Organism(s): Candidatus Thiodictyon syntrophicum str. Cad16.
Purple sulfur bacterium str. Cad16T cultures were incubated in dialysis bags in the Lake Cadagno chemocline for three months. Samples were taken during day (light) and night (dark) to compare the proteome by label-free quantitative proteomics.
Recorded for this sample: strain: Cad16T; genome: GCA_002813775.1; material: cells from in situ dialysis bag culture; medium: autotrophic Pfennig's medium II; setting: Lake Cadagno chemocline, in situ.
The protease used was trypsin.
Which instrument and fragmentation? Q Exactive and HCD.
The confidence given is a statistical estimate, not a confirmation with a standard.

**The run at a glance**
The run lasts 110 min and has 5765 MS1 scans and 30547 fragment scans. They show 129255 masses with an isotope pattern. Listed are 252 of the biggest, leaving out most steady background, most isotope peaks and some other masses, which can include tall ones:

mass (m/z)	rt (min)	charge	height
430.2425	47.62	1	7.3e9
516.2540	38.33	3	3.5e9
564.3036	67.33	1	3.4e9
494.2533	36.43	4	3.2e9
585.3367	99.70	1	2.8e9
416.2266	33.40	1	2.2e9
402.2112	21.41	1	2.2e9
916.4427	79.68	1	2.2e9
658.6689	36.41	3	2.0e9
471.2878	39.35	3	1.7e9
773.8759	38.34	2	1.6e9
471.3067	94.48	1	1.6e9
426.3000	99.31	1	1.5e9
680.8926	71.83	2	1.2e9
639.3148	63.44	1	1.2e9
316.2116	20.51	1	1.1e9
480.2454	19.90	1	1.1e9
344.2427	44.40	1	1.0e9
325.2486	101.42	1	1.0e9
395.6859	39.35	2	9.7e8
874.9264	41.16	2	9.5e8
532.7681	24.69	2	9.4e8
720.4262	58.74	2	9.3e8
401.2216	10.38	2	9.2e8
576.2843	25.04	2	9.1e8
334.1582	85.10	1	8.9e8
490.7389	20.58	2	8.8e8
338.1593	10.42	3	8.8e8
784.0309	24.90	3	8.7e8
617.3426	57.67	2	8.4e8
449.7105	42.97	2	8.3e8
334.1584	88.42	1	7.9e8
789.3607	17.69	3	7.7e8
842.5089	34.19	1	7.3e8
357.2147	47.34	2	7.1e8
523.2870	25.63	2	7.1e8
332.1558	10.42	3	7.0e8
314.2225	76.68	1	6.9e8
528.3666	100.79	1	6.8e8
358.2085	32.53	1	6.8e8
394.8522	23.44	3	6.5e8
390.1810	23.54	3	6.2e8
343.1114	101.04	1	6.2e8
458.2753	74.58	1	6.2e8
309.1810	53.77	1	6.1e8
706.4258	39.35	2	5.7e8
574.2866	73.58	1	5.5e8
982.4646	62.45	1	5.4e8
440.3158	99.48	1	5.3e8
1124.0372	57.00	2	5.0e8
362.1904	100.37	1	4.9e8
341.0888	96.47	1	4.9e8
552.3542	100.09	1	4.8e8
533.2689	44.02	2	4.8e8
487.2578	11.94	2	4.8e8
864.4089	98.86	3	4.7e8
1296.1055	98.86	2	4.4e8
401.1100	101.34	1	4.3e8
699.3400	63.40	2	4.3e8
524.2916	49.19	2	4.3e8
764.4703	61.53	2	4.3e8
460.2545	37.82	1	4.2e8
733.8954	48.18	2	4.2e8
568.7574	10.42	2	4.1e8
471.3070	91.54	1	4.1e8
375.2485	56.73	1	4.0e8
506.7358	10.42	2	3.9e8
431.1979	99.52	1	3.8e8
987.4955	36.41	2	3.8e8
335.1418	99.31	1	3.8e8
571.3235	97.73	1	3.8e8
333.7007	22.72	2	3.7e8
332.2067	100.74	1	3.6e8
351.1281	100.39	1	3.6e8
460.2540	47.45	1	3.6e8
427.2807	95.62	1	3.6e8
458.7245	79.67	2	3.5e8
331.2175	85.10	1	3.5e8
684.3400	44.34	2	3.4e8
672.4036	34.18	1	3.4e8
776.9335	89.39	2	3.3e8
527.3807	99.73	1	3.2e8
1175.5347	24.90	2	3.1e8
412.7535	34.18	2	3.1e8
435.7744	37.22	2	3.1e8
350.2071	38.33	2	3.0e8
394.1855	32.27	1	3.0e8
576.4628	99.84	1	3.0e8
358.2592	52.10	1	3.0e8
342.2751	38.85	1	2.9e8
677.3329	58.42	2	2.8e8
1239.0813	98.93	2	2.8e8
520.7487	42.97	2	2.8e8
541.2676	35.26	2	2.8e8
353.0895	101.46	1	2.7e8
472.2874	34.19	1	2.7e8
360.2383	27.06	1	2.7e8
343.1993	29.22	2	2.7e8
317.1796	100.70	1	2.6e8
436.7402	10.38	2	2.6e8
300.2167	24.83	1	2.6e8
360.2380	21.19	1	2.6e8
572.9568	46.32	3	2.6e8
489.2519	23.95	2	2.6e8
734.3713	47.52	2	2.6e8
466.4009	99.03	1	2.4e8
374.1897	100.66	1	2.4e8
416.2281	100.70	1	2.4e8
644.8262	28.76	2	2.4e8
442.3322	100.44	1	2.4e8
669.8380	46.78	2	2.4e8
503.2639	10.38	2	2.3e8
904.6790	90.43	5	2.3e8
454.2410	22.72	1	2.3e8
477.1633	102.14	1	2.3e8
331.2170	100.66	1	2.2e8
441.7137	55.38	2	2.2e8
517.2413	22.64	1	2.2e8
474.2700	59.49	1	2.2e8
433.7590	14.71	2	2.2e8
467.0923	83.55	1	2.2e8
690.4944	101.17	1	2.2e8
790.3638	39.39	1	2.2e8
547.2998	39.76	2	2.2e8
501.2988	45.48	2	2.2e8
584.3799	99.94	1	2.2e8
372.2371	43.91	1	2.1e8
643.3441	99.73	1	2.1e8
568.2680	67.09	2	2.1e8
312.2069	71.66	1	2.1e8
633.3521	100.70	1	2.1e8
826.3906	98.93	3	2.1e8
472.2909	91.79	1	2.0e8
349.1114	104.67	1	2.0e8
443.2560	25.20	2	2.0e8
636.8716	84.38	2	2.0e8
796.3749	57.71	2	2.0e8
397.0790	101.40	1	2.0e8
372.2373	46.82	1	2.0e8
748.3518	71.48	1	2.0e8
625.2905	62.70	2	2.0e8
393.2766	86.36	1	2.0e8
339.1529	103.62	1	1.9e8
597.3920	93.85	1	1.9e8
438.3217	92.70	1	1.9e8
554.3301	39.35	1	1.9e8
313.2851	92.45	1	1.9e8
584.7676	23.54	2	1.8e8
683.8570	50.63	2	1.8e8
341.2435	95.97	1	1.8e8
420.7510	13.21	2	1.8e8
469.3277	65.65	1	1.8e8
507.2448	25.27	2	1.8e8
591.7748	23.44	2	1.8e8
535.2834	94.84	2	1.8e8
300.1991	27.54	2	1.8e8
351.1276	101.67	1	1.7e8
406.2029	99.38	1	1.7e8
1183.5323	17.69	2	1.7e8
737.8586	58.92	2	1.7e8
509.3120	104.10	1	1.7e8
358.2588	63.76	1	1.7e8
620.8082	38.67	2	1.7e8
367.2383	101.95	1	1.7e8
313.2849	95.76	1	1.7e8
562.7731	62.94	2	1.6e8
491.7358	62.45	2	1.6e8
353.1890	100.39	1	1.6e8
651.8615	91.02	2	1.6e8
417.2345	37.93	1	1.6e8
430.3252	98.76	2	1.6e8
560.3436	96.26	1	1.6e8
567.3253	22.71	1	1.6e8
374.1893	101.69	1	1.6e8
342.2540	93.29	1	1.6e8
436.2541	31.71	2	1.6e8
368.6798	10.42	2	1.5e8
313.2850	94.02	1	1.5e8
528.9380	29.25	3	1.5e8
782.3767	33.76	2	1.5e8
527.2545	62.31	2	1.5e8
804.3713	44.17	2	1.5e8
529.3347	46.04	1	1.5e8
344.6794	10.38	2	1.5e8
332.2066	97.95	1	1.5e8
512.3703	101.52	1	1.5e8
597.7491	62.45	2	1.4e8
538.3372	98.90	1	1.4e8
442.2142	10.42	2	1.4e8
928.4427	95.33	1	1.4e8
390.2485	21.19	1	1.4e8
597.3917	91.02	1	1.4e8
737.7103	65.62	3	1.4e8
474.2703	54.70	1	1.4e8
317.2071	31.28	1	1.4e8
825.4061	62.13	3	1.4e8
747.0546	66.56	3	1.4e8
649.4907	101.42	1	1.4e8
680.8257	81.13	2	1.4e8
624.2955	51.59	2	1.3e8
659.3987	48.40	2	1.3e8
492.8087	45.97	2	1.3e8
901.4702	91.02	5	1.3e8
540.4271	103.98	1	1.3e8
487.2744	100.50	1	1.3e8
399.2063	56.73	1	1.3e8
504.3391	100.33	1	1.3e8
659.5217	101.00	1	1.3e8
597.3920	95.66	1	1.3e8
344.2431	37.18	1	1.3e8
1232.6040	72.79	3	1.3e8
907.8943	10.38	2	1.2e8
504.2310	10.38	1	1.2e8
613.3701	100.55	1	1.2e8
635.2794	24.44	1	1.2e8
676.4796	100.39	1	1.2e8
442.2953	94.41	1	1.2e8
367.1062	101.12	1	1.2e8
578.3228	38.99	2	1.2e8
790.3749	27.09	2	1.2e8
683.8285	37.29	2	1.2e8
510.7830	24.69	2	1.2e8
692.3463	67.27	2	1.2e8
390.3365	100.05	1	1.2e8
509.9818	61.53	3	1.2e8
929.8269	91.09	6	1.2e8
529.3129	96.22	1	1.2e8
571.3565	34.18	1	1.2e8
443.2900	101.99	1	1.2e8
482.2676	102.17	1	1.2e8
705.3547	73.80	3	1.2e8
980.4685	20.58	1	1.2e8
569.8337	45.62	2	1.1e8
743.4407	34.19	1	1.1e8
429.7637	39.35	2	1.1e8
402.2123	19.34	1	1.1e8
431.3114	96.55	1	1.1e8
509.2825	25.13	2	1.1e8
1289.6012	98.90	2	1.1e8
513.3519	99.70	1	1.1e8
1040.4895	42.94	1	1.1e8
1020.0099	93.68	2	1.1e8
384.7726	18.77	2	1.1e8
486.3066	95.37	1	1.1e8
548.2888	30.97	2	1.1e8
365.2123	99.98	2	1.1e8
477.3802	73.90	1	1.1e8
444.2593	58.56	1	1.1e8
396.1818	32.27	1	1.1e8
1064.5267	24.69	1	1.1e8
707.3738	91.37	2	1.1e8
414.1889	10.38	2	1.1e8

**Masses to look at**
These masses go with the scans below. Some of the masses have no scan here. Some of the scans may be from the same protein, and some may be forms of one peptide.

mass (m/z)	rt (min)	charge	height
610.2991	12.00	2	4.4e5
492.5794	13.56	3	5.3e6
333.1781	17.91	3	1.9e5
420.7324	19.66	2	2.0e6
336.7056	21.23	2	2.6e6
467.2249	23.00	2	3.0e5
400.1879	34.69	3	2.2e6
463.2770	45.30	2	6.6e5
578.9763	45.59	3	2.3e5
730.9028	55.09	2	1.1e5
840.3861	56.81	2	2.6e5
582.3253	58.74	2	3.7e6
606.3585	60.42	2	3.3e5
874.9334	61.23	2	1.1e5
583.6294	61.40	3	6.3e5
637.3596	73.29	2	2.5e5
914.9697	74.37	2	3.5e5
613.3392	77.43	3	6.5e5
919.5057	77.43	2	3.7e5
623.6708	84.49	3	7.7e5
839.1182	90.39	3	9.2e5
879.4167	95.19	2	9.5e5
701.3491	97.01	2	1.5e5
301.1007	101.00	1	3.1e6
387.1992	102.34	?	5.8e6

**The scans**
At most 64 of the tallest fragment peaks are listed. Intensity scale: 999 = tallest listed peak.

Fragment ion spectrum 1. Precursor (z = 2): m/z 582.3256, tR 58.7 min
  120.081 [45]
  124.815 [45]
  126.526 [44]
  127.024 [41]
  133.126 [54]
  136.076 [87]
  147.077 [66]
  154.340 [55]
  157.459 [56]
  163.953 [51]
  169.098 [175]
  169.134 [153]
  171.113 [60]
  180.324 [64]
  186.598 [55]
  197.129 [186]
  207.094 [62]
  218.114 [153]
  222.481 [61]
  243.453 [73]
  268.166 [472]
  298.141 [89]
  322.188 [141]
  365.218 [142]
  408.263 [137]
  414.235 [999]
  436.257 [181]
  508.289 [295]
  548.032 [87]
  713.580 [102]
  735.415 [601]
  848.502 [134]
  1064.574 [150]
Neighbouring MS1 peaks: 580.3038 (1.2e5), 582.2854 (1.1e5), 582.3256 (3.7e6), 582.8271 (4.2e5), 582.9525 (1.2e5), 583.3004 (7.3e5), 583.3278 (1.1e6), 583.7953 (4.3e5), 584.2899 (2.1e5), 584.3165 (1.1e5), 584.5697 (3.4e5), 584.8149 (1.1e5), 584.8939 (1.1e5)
First choice: VSEINLGLYR, probability 0.90
Protein: 3-hydroxyalkanoate synthetase (THSYN_06200, A0A2K8UGJ1, Candidatus Thiodictyon)
Assignments: y4 508.29, y6 735.42, y7 848.50, y9 1064.57, b2-H2O 169.10, b3-H2O 298.14, Imm-Y 136.08

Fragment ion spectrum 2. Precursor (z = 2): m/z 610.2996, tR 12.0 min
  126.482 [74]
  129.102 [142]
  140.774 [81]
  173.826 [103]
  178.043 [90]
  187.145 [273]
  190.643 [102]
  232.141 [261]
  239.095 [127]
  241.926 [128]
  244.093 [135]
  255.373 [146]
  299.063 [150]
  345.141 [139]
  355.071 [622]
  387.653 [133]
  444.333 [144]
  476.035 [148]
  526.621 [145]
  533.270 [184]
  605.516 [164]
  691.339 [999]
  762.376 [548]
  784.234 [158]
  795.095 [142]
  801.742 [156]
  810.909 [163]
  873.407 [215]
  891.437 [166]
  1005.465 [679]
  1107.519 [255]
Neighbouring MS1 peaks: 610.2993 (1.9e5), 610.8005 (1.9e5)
First choice: ITDQAGTTAEGR, probability 0.90
Protein: Cadherin domain-containing protein (THSYN_09910, A0A2K8U6M5, Candidatus Thiodictyon)
Assignments: y2 232.14, y5 533.27, y7 691.34, y8 762.38, y10 1005.47, y9-NH3 873.41, a2 187.15, int. DQ 244.09, int. TDQ 345.14

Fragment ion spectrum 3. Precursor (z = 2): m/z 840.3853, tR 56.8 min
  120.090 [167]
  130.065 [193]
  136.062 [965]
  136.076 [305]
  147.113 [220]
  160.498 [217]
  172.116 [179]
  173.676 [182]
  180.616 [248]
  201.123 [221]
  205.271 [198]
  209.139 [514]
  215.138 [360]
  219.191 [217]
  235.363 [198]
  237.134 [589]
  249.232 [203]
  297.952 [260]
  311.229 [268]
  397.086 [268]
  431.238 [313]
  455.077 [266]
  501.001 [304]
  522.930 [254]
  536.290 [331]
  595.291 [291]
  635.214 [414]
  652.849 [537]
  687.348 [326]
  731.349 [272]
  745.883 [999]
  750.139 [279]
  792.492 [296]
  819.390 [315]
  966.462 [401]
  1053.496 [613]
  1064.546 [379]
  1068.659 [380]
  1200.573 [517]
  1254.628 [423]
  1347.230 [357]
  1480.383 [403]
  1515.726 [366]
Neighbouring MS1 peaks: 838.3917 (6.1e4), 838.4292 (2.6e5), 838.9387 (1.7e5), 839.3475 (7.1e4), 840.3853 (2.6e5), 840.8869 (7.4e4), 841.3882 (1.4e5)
First choice: YGSTAFSFTATDAQGR, probability 0.90
Protein: Cadherin domain-containing protein (THSYN_09910, A0A2K8U6M5, Candidatus Thiodictyon)
Assignments: y4 431.24, y8 819.39, y9 966.46, y10 1053.50, y11 1200.57, Imm-Y 136.08

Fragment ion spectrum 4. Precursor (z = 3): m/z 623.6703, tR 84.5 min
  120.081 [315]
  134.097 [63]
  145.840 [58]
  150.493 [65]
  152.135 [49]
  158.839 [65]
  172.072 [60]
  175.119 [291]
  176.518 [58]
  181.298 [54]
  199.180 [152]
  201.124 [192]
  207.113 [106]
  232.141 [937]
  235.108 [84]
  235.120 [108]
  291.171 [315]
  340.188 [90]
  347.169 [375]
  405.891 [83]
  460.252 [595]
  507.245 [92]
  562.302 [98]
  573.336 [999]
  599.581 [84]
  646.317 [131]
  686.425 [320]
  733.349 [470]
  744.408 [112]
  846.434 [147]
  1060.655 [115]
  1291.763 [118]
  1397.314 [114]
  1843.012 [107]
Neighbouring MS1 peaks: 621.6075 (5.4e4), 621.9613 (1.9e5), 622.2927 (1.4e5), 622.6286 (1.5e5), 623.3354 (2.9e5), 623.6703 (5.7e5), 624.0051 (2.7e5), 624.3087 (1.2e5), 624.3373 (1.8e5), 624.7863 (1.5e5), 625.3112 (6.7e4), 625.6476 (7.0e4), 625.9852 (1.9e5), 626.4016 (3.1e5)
First choice: EVPHVLSFGSELILDGR with an M+1 precursor, probability 0.90
Protein: 3-hydroxyalkanoate synthetase (THSYN_06200, A0A2K8UGJ1, Candidatus Thiodictyon)
Assignments: y1 175.12, y2 232.14, y3 347.17, y4 460.25, y5 573.34, y6 686.43, b5 562.30, b7-H2O 744.41, a2 201.12, int. SF-CO 207.11, int. SF 235.11, int. PH 235.12, Imm-F 120.08

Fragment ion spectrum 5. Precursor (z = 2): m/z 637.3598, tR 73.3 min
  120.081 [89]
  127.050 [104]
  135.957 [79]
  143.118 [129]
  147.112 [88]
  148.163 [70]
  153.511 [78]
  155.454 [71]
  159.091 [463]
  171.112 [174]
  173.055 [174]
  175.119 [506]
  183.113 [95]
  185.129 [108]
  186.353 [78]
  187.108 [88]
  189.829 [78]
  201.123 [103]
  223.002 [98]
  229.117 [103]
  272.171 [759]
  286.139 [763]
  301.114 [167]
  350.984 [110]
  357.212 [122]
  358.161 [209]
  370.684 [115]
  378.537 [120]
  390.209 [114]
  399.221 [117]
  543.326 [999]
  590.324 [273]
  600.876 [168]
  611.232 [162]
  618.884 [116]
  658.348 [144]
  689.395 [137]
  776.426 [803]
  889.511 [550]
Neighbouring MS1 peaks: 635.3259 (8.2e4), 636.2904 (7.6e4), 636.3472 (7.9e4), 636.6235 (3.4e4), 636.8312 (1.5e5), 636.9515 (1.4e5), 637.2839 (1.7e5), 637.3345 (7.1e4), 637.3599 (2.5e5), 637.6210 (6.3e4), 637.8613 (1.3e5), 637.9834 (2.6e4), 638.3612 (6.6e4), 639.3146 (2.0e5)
First choice: AVDVLSVVTGSAR, probability 0.99
Protein: UDP-N-acetylglucosamine 2-epimerase (Non-hydrolyzing) (THSYN_21200, A0A2K8UH65, Candidatus Thiodictyon)
Assignments: y1 175.12, y4 390.21, y6 590.32, y7 689.40, y8 776.43, y9 889.51, b2 171.11, b3 286.14, a2 143.12, int. VVTG 357.21

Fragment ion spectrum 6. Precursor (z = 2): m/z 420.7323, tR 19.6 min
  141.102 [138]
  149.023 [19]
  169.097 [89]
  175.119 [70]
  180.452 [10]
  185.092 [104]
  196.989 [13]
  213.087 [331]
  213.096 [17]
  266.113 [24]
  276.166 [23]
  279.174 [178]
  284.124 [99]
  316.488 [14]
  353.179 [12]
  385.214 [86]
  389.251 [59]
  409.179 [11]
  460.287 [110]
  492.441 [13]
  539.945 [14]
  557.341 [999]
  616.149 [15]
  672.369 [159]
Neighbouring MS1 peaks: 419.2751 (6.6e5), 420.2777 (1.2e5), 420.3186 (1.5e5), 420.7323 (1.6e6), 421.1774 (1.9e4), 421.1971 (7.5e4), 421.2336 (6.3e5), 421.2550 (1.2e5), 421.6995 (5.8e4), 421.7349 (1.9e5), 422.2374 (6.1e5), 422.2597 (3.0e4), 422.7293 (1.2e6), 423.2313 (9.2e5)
First choice: APDPALTR, probability 0.99
Protein: Ancillary SecYEG translocon subunit (THSYN_07555, A0A2K8U6Z9, Candidatus Thiodictyon)
Assignments: y1 175.12, y2 276.17, y3 389.25, y4 460.29, y5 557.34, y5^2+ 279.17, y6 672.37, y7^2+ 385.21, b2 169.10, b3 284.12, b3-H2O 266.11, a2 141.10, int. PD-CO 185.09, int. PD 213.09

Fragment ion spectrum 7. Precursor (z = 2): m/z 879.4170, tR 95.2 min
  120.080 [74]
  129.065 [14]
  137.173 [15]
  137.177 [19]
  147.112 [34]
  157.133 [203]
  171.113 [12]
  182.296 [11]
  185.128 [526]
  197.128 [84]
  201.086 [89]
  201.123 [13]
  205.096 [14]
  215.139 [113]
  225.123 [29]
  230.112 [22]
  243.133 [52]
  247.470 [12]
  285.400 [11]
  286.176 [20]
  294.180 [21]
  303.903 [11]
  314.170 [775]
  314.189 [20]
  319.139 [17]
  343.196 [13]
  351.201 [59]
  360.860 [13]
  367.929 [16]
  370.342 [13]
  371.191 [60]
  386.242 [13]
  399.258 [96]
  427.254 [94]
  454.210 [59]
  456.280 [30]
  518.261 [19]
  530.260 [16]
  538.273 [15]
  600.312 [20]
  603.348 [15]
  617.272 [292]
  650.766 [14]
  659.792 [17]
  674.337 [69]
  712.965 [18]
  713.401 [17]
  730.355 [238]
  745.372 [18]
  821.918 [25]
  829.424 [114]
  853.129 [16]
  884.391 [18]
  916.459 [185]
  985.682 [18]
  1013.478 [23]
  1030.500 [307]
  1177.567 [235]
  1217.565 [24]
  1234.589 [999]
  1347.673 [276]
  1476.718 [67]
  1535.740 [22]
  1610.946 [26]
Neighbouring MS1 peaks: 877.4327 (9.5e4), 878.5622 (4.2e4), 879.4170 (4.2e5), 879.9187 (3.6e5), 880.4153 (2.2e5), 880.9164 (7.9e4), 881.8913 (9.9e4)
First choice: none found

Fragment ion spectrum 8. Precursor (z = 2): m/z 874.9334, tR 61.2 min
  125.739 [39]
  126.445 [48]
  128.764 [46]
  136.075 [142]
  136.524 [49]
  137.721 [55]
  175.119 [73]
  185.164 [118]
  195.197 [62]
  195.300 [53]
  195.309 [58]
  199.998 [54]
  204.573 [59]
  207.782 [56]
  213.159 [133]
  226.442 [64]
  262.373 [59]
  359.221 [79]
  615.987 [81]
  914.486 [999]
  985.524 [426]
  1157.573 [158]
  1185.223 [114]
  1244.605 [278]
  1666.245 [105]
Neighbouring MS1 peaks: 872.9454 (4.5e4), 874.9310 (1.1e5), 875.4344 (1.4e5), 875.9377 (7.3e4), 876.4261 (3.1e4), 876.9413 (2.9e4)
First choice: VLYESGDAPGAMAALQR, probability 0.90
Protein: Ancillary SecYEG translocon subunit (THSYN_07555, A0A2K8U6Z9, Candidatus Thiodictyon)
Assignments: y1 175.12, y9 914.49, y10 985.52, y12 1157.57, y13 1244.61, b2 213.16, a2 185.16, Imm-Y 136.08

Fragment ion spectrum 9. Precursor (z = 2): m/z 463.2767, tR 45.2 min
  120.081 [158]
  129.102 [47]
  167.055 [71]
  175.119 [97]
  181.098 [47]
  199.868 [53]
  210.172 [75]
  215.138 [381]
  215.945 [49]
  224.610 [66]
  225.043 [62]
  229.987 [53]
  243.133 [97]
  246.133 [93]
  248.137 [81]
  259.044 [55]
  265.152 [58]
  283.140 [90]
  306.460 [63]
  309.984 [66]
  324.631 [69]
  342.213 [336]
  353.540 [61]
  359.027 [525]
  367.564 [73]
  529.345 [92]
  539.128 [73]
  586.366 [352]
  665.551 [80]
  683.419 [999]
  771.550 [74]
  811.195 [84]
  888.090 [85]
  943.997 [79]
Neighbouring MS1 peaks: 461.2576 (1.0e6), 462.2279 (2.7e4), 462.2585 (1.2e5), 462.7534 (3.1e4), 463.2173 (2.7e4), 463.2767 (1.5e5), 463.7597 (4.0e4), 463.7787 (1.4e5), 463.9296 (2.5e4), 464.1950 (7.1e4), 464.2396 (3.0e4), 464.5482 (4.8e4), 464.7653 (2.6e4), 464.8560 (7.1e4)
First choice: IEPGQLLR, probability 0.98
Protein: Cadherin domain-containing protein (THSYN_09910, A0A2K8U6M5, Candidatus Thiodictyon)
Assignments: y1 175.12, y4 529.35, y5 586.37, y6 683.42, y6^2+ 342.21, b2 243.13, a2 215.14, int. PGQ 283.14

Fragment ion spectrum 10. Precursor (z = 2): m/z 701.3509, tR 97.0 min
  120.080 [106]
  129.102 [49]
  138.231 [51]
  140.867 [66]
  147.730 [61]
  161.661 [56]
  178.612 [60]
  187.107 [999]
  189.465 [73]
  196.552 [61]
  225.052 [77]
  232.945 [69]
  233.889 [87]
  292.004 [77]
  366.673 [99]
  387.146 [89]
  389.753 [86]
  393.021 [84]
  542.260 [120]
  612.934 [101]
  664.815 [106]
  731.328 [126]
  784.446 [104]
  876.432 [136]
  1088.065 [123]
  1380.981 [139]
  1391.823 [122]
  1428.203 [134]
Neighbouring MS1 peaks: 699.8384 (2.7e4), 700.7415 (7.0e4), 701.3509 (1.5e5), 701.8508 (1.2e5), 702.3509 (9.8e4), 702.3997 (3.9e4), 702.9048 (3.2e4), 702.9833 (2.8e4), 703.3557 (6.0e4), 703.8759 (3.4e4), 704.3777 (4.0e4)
First choice: no reliable match

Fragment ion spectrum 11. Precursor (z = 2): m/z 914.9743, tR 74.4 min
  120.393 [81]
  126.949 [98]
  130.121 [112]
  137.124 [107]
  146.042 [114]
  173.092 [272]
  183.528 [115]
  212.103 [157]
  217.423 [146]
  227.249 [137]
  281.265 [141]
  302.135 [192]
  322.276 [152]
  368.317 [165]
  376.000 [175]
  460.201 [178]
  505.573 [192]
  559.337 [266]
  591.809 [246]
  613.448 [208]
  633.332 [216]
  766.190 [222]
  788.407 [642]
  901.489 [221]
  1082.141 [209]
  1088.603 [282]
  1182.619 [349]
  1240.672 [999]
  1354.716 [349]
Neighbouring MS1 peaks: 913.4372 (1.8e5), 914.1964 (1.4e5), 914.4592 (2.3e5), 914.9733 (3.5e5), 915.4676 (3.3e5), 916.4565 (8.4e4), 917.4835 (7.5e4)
First choice: TAETANPELIGGDWVVR with an M+1 precursor, probability 0.90
Protein: 3-hydroxyalkanoate synthetase (THSYN_06200, A0A2K8UGJ1, Candidatus Thiodictyon)
Assignments: y4 559.34, y7 788.41, y8 901.49, y11 1240.67, y12 1354.72, b2 173.09, b3 302.14, int. NP 212.10

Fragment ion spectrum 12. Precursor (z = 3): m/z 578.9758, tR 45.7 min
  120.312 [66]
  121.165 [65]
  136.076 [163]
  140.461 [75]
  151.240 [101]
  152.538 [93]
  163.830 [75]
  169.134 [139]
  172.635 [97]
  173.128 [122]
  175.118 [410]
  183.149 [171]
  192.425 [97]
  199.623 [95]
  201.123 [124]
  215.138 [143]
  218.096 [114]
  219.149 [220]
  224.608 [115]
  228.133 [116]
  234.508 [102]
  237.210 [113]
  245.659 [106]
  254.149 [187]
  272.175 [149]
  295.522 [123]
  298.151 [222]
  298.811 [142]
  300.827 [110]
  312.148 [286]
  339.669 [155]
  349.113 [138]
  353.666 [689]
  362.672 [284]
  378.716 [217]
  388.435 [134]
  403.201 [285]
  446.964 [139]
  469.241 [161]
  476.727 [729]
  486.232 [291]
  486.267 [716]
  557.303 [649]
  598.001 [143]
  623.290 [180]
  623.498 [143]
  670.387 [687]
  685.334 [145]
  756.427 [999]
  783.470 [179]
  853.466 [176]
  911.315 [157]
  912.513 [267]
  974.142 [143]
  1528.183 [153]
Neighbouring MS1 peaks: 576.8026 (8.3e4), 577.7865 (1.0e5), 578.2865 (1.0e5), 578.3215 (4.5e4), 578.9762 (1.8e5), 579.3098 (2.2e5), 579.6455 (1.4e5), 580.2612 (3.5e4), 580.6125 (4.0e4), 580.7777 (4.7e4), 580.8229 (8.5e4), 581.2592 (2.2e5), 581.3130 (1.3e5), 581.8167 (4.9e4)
First choice: RVDDHTVEILAPVDR, probability 0.99
Protein: Cadherin domain-containing protein (THSYN_09910, A0A2K8U6M5, Candidatus Thiodictyon)
Assignments: y1 175.12, y4 486.27, y5 557.30, y6 670.39, y7 783.47, y8 912.51, b4 486.23, b5 623.29, b5^2+ 312.15, b6^2+ 362.67, b8^2+ 476.73, y4-NH3 469.24, b6-H2O^2+ 353.67, b7-H2O^2+ 403.20, int. TV-CO 173.13, int. TV 201.12

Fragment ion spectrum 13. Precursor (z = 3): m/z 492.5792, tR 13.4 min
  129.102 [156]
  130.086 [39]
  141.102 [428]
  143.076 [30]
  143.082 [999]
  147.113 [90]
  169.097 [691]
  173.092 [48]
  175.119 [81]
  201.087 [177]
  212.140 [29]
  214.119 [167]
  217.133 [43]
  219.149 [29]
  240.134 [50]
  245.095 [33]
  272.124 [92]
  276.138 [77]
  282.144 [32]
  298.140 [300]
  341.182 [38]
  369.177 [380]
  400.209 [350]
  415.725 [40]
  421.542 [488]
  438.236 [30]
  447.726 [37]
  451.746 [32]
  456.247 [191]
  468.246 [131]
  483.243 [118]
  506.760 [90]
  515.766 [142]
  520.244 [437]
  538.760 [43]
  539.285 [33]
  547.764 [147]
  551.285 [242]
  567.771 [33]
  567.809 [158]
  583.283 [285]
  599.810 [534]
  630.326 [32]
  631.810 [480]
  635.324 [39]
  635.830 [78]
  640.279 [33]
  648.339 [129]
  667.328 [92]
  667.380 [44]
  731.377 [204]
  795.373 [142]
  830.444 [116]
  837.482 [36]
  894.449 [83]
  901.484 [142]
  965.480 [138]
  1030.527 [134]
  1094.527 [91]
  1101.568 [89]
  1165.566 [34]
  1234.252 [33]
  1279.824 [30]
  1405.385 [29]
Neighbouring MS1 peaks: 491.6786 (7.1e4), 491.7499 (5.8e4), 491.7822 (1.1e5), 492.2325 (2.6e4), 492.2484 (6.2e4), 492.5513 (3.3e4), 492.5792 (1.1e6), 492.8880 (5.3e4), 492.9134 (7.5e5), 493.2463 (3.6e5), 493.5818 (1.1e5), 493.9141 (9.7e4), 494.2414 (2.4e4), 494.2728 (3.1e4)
First choice: unassigned

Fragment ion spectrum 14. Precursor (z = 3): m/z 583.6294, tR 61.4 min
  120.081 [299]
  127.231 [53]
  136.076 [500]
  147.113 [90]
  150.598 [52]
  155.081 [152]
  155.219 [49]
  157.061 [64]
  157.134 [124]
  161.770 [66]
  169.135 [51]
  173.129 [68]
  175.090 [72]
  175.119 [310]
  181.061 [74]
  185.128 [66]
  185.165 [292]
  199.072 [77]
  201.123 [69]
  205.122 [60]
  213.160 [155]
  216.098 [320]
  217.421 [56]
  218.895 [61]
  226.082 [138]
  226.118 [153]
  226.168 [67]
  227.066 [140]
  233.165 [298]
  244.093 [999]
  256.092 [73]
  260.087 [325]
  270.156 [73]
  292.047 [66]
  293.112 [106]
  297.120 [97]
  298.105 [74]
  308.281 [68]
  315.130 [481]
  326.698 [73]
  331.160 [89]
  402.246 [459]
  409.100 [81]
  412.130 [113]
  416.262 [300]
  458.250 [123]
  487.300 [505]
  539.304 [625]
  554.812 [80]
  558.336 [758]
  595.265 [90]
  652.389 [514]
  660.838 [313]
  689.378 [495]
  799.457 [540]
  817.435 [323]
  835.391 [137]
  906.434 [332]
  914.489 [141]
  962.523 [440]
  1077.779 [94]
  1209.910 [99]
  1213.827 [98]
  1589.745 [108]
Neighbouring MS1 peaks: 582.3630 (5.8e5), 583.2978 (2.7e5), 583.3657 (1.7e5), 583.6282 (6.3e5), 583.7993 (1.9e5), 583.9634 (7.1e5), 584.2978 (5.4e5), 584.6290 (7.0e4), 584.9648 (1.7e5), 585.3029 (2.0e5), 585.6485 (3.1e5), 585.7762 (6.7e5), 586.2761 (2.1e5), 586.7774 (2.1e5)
Same neutral mass as scan 8, in a different charge state and at about the same time. The peaks in common include scan 8's b2, y1 and y9.
First choice: VLYESGDAPGAMAALQR, probability 0.99
Protein: Ancillary SecYEG translocon subunit (THSYN_07555, A0A2K8U6Z9, Candidatus Thiodictyon)
Assignments: y1 175.12, y3 416.26, y4 487.30, y5 558.34, y6 689.38, y8 817.44, y9 914.49, b2 213.16, b8 835.39, a2 185.17, int. APG 226.12, int. SGD 260.09, Imm-Y 136.08
Probably mixed in: NEALSGDVYFIHGGLR/3 at m/z 583.30, with b2 244.09, b3 315.13, y4 402.25, y5 539.30, y6 652.39, y7 799.46, y8 962.52

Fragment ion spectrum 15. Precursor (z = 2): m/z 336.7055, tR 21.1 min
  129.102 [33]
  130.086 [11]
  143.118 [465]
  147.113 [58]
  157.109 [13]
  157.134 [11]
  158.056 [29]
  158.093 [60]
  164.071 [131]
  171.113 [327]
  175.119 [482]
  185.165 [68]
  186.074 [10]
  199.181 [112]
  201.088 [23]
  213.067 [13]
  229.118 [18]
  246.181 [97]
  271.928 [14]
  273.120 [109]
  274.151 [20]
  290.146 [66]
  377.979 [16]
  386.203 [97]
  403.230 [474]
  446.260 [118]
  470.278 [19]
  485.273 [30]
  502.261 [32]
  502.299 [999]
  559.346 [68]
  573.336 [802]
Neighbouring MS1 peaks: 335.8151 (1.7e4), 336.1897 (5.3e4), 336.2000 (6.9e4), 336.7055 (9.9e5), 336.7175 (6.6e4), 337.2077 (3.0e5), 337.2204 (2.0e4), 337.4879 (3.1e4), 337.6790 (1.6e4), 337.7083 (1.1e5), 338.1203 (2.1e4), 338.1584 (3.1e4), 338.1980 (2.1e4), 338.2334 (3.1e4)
First choice: unassigned

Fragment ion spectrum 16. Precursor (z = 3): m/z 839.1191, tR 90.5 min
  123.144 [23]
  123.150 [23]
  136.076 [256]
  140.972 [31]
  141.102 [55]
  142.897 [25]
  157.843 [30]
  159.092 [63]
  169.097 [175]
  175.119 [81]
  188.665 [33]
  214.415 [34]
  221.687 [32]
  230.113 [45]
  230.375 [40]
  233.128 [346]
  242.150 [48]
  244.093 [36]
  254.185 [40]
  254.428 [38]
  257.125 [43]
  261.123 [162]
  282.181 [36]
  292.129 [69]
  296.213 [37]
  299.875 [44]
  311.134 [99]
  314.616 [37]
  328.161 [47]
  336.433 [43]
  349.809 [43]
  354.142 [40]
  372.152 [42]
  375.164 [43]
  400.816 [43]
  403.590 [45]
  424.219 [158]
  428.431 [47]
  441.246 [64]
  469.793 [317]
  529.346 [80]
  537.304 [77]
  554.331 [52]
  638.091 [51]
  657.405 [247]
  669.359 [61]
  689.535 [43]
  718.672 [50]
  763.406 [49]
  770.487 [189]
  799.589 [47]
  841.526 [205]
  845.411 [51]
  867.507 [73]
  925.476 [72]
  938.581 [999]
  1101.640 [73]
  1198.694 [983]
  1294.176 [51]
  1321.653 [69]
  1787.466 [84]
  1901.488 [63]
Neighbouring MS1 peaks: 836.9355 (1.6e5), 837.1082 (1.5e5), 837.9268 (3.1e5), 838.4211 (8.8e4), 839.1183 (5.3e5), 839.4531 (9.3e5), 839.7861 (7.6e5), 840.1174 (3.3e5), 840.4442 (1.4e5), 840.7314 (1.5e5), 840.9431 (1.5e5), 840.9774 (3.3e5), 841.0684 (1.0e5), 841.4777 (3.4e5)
First choice: QAQLLDQQYGATPYPALGALVAAR, probability 0.99
Protein: Ancillary SecYEG translocon subunit (THSYN_07555, A0A2K8U6Z9, Candidatus Thiodictyon)
Assignments: y1 175.12, y5 529.35, y7 657.41, y8 770.49, y9 841.53, y10 938.58, y10^2+ 469.79, y11 1101.64, y12 1198.69, b3 328.16, b4 441.25, b5 554.33, b6 669.36, b8 925.48, b3-NH3 311.13, b4-NH3 424.22, b5-NH3 537.30, int. PA-CO 141.10, int. PA 169.10, int. GAT 230.11, int. PY-CO 233.13, int. QL 242.15, int. DQ 244.09, int. QQ 257.13, int. PY 261.12, int. PAL 282.18, int. QY 292.13, int. DQQ 372.15, Imm-Y 136.08

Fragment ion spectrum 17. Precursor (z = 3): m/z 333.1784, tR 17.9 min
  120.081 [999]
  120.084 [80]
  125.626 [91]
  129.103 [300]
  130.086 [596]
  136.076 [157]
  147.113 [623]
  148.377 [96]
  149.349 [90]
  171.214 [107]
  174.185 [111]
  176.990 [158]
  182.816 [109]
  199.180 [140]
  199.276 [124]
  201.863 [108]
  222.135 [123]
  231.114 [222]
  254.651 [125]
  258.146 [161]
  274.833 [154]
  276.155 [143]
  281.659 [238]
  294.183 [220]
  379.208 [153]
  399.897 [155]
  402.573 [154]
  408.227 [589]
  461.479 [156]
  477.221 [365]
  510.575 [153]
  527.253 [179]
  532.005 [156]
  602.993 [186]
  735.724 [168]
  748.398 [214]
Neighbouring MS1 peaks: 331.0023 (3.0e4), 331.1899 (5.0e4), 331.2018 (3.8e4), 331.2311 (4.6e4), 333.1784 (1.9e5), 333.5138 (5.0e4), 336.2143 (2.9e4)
First choice: AGHGPGIGGFK, probability 0.80; or other, probability 0.20
Protein: 3-hydroxyalkanoate synthetase (THSYN_06200, A0A2K8UGJ1, Candidatus Thiodictyon), if the peptide is right
Assignments: y1 147.11, y2 294.18, y4 408.23, b6 477.22, y1-H2O 129.10, y1-NH3 130.09, Imm-F 120.08

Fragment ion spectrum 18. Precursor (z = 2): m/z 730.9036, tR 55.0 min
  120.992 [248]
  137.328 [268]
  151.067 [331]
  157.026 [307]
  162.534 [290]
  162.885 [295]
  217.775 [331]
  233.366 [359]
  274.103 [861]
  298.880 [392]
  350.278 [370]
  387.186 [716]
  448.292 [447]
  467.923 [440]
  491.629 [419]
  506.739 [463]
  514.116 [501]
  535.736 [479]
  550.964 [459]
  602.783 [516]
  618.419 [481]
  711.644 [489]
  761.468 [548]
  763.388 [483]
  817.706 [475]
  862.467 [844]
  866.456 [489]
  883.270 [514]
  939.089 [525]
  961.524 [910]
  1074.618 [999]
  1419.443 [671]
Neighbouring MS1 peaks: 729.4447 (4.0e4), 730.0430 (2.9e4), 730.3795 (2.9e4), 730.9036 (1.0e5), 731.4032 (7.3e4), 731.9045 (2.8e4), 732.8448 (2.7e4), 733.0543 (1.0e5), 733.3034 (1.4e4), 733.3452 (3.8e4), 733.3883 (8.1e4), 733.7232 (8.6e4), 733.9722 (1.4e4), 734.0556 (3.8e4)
First choice: SDAILVVNAGSSSIK, probability 0.90
Protein: Acetate kinase (ackA, A0A2K8U4R4, Candidatus Thiodictyon)
Assignments: y8 763.39, y9 862.47, y10 961.52, y11 1074.62, b3 274.10, b4 387.19, b9-NH3 866.46

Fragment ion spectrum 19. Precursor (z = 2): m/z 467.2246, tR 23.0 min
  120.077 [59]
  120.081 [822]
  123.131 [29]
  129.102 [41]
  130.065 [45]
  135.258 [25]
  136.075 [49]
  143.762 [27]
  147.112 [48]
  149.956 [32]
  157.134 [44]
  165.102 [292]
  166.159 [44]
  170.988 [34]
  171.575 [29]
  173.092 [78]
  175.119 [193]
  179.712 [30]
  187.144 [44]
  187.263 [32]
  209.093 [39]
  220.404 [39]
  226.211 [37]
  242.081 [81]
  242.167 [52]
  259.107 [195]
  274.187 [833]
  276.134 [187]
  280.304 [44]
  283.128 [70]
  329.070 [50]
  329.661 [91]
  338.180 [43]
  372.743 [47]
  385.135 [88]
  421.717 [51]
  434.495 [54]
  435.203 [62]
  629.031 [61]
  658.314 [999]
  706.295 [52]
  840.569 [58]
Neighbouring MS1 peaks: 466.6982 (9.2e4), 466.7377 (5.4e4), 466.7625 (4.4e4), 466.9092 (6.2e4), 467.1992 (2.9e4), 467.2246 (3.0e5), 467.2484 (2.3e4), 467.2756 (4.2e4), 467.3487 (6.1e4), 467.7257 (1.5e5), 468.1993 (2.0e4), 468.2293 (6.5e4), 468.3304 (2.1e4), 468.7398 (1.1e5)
First choice: FQPGDDVR, probability 0.35; or other, probability 0.65
Protein: Cadherin domain-containing protein (THSYN_09910, A0A2K8U6M5, Candidatus Thiodictyon), if the peptide is right
Assignments: y1 175.12, y2 274.19, y6 658.31, y6^2+ 329.66, b2 276.13, b2-NH3 259.11, int. PGDD 385.14, Imm-F 120.08

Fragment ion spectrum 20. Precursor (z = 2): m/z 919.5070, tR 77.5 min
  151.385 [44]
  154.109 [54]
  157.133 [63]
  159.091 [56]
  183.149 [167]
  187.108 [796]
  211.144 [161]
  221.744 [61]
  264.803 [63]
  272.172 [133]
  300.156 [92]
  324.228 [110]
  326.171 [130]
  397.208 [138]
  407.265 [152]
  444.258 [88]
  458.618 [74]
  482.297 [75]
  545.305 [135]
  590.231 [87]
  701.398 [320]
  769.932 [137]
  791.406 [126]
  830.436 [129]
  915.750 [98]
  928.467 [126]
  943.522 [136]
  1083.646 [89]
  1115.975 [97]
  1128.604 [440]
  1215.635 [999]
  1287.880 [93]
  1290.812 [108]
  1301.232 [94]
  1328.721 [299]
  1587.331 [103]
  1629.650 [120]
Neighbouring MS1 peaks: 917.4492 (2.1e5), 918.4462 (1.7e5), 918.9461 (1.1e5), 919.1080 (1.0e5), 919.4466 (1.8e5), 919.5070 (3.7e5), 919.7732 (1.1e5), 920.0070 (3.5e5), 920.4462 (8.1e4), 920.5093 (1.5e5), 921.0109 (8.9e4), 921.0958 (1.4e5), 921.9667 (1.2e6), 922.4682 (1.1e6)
First choice: AIDPLLSGQLEGVTTAPR, probability 0.99
Protein: Acetate kinase (ackA, A0A2K8U4R4, Candidatus Thiodictyon)
Assignments: y2 272.17, y4 444.26, y5 545.31, y7 701.40, y8 830.44, y9 943.52, y11 1128.60, y12 1215.64, y13 1328.72, y15^2+ 769.93, b3 300.16, b4 397.21, a2 157.13, int. PL-CO 183.15, int. PL 211.14, int. PLL 324.23, int. IDP 326.17

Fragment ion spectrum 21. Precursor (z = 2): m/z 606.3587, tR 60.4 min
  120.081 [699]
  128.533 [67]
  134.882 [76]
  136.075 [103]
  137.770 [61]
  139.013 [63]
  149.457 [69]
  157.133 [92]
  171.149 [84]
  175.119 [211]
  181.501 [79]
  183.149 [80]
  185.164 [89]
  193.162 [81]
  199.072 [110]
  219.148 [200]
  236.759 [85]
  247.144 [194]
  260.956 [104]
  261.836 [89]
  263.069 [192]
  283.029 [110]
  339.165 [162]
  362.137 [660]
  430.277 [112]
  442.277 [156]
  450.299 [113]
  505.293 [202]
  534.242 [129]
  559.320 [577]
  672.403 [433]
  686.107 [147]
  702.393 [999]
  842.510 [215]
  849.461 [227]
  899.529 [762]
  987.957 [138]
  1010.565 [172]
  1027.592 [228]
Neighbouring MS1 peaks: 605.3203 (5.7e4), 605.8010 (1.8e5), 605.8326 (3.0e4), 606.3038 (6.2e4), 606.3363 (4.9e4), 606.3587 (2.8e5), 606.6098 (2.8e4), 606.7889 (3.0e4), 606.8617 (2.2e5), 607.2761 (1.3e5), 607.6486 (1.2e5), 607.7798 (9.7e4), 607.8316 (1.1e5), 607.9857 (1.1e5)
First choice: LAQGGLLEAAIR, probability 0.99
Protein: 3-hydroxyalkanoate synthetase (THSYN_06200, A0A2K8UGJ1, Candidatus Thiodictyon)
Assignments: y1 175.12, y4 430.28, y5 559.32, y6 672.40, y8 842.51, y9 899.53, y10 1027.59, y10-NH3 1010.57, y10-H2O^2+ 505.29, a2 157.13

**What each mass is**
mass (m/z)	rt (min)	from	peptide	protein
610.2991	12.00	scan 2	ITDQAGTTAEGR	Cadherin domain-containing protein (A0A2K8U6M5)
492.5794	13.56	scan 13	not assigned	-
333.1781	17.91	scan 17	AGHGPGIGGFK (uncertain)	3-hydroxyalkanoate synthetase (A0A2K8UGJ1), if the peptide is right
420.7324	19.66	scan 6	APDPALTR	Ancillary SecYEG translocon subunit (A0A2K8U6Z9)
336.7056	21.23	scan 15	not assigned	-
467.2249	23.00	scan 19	FQPGDDVR (only a guess)	Cadherin domain-containing protein (A0A2K8U6M5), if the peptide is right
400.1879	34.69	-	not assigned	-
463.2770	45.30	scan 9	IEPGQLLR	Cadherin domain-containing protein (A0A2K8U6M5)
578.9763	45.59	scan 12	RVDDHTVEILAPVDR	Cadherin domain-containing protein (A0A2K8U6M5)
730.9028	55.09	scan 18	SDAILVVNAGSSSIK	ackA
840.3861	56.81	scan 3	YGSTAFSFTATDAQGR	Cadherin domain-containing protein (A0A2K8U6M5)
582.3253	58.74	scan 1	VSEINLGLYR	3-hydroxyalkanoate synthetase (A0A2K8UGJ1)
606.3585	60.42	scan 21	LAQGGLLEAAIR	3-hydroxyalkanoate synthetase (A0A2K8UGJ1)
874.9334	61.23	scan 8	VLYESGDAPGAMAALQR	Ancillary SecYEG translocon subunit (A0A2K8U6Z9)
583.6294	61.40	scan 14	VLYESGDAPGAMAALQR	Ancillary SecYEG translocon subunit (A0A2K8U6Z9)
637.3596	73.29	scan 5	AVDVLSVVTGSAR	UDP-N-acetylglucosamine 2-epimerase (Non-hydrolyzing) (A0A2K8UH65)
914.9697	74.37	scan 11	TAETANPELIGGDWVVR with an M+1 precursor	3-hydroxyalkanoate synthetase (A0A2K8UGJ1)
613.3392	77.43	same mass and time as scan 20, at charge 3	AIDPLLSGQLEGVTTAPR	ackA
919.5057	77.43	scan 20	AIDPLLSGQLEGVTTAPR	ackA
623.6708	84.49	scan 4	EVPHVLSFGSELILDGR with an M+1 precursor	3-hydroxyalkanoate synthetase (A0A2K8UGJ1)
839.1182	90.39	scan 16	QAQLLDQQYGATPYPALGALVAAR	Ancillary SecYEG translocon subunit (A0A2K8U6Z9)
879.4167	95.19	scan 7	not assigned	-
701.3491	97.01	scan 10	not assigned	-
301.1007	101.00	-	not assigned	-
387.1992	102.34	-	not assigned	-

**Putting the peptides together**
- Scans 1, 4, 11 and 21: 4 peptides of 3-hydroxyalkanoate synthetase (THSYN_06200, A0A2K8UGJ1, Candidatus Thiodictyon). These scans cover residues 40-56, 401-417, 446-455 and 594-605 of its 723 residues. Scan 17 may belong here too.
- Scans 2, 3, 9 and 12: 4 peptides of Cadherin domain-containing protein (THSYN_09910, A0A2K8U6M5, Candidatus Thiodictyon). These scans cover residues 382-389, 526-537 and 595-625 of its 832 residues. Scan 19 may belong here too.
- Scans 6, 8, 14 and 16: 3 peptides of Ancillary SecYEG translocon subunit (THSYN_07555, A0A2K8U6Z9, Candidatus Thiodictyon). These scans cover residues 75-115 and 120-127 of its 209 residues.
- Scans 18 and 20: 2 peptides of Acetate kinase (ackA, A0A2K8U4R4, Candidatus Thiodictyon). These scans cover residues 2-16 and 28-45 of its 397 residues.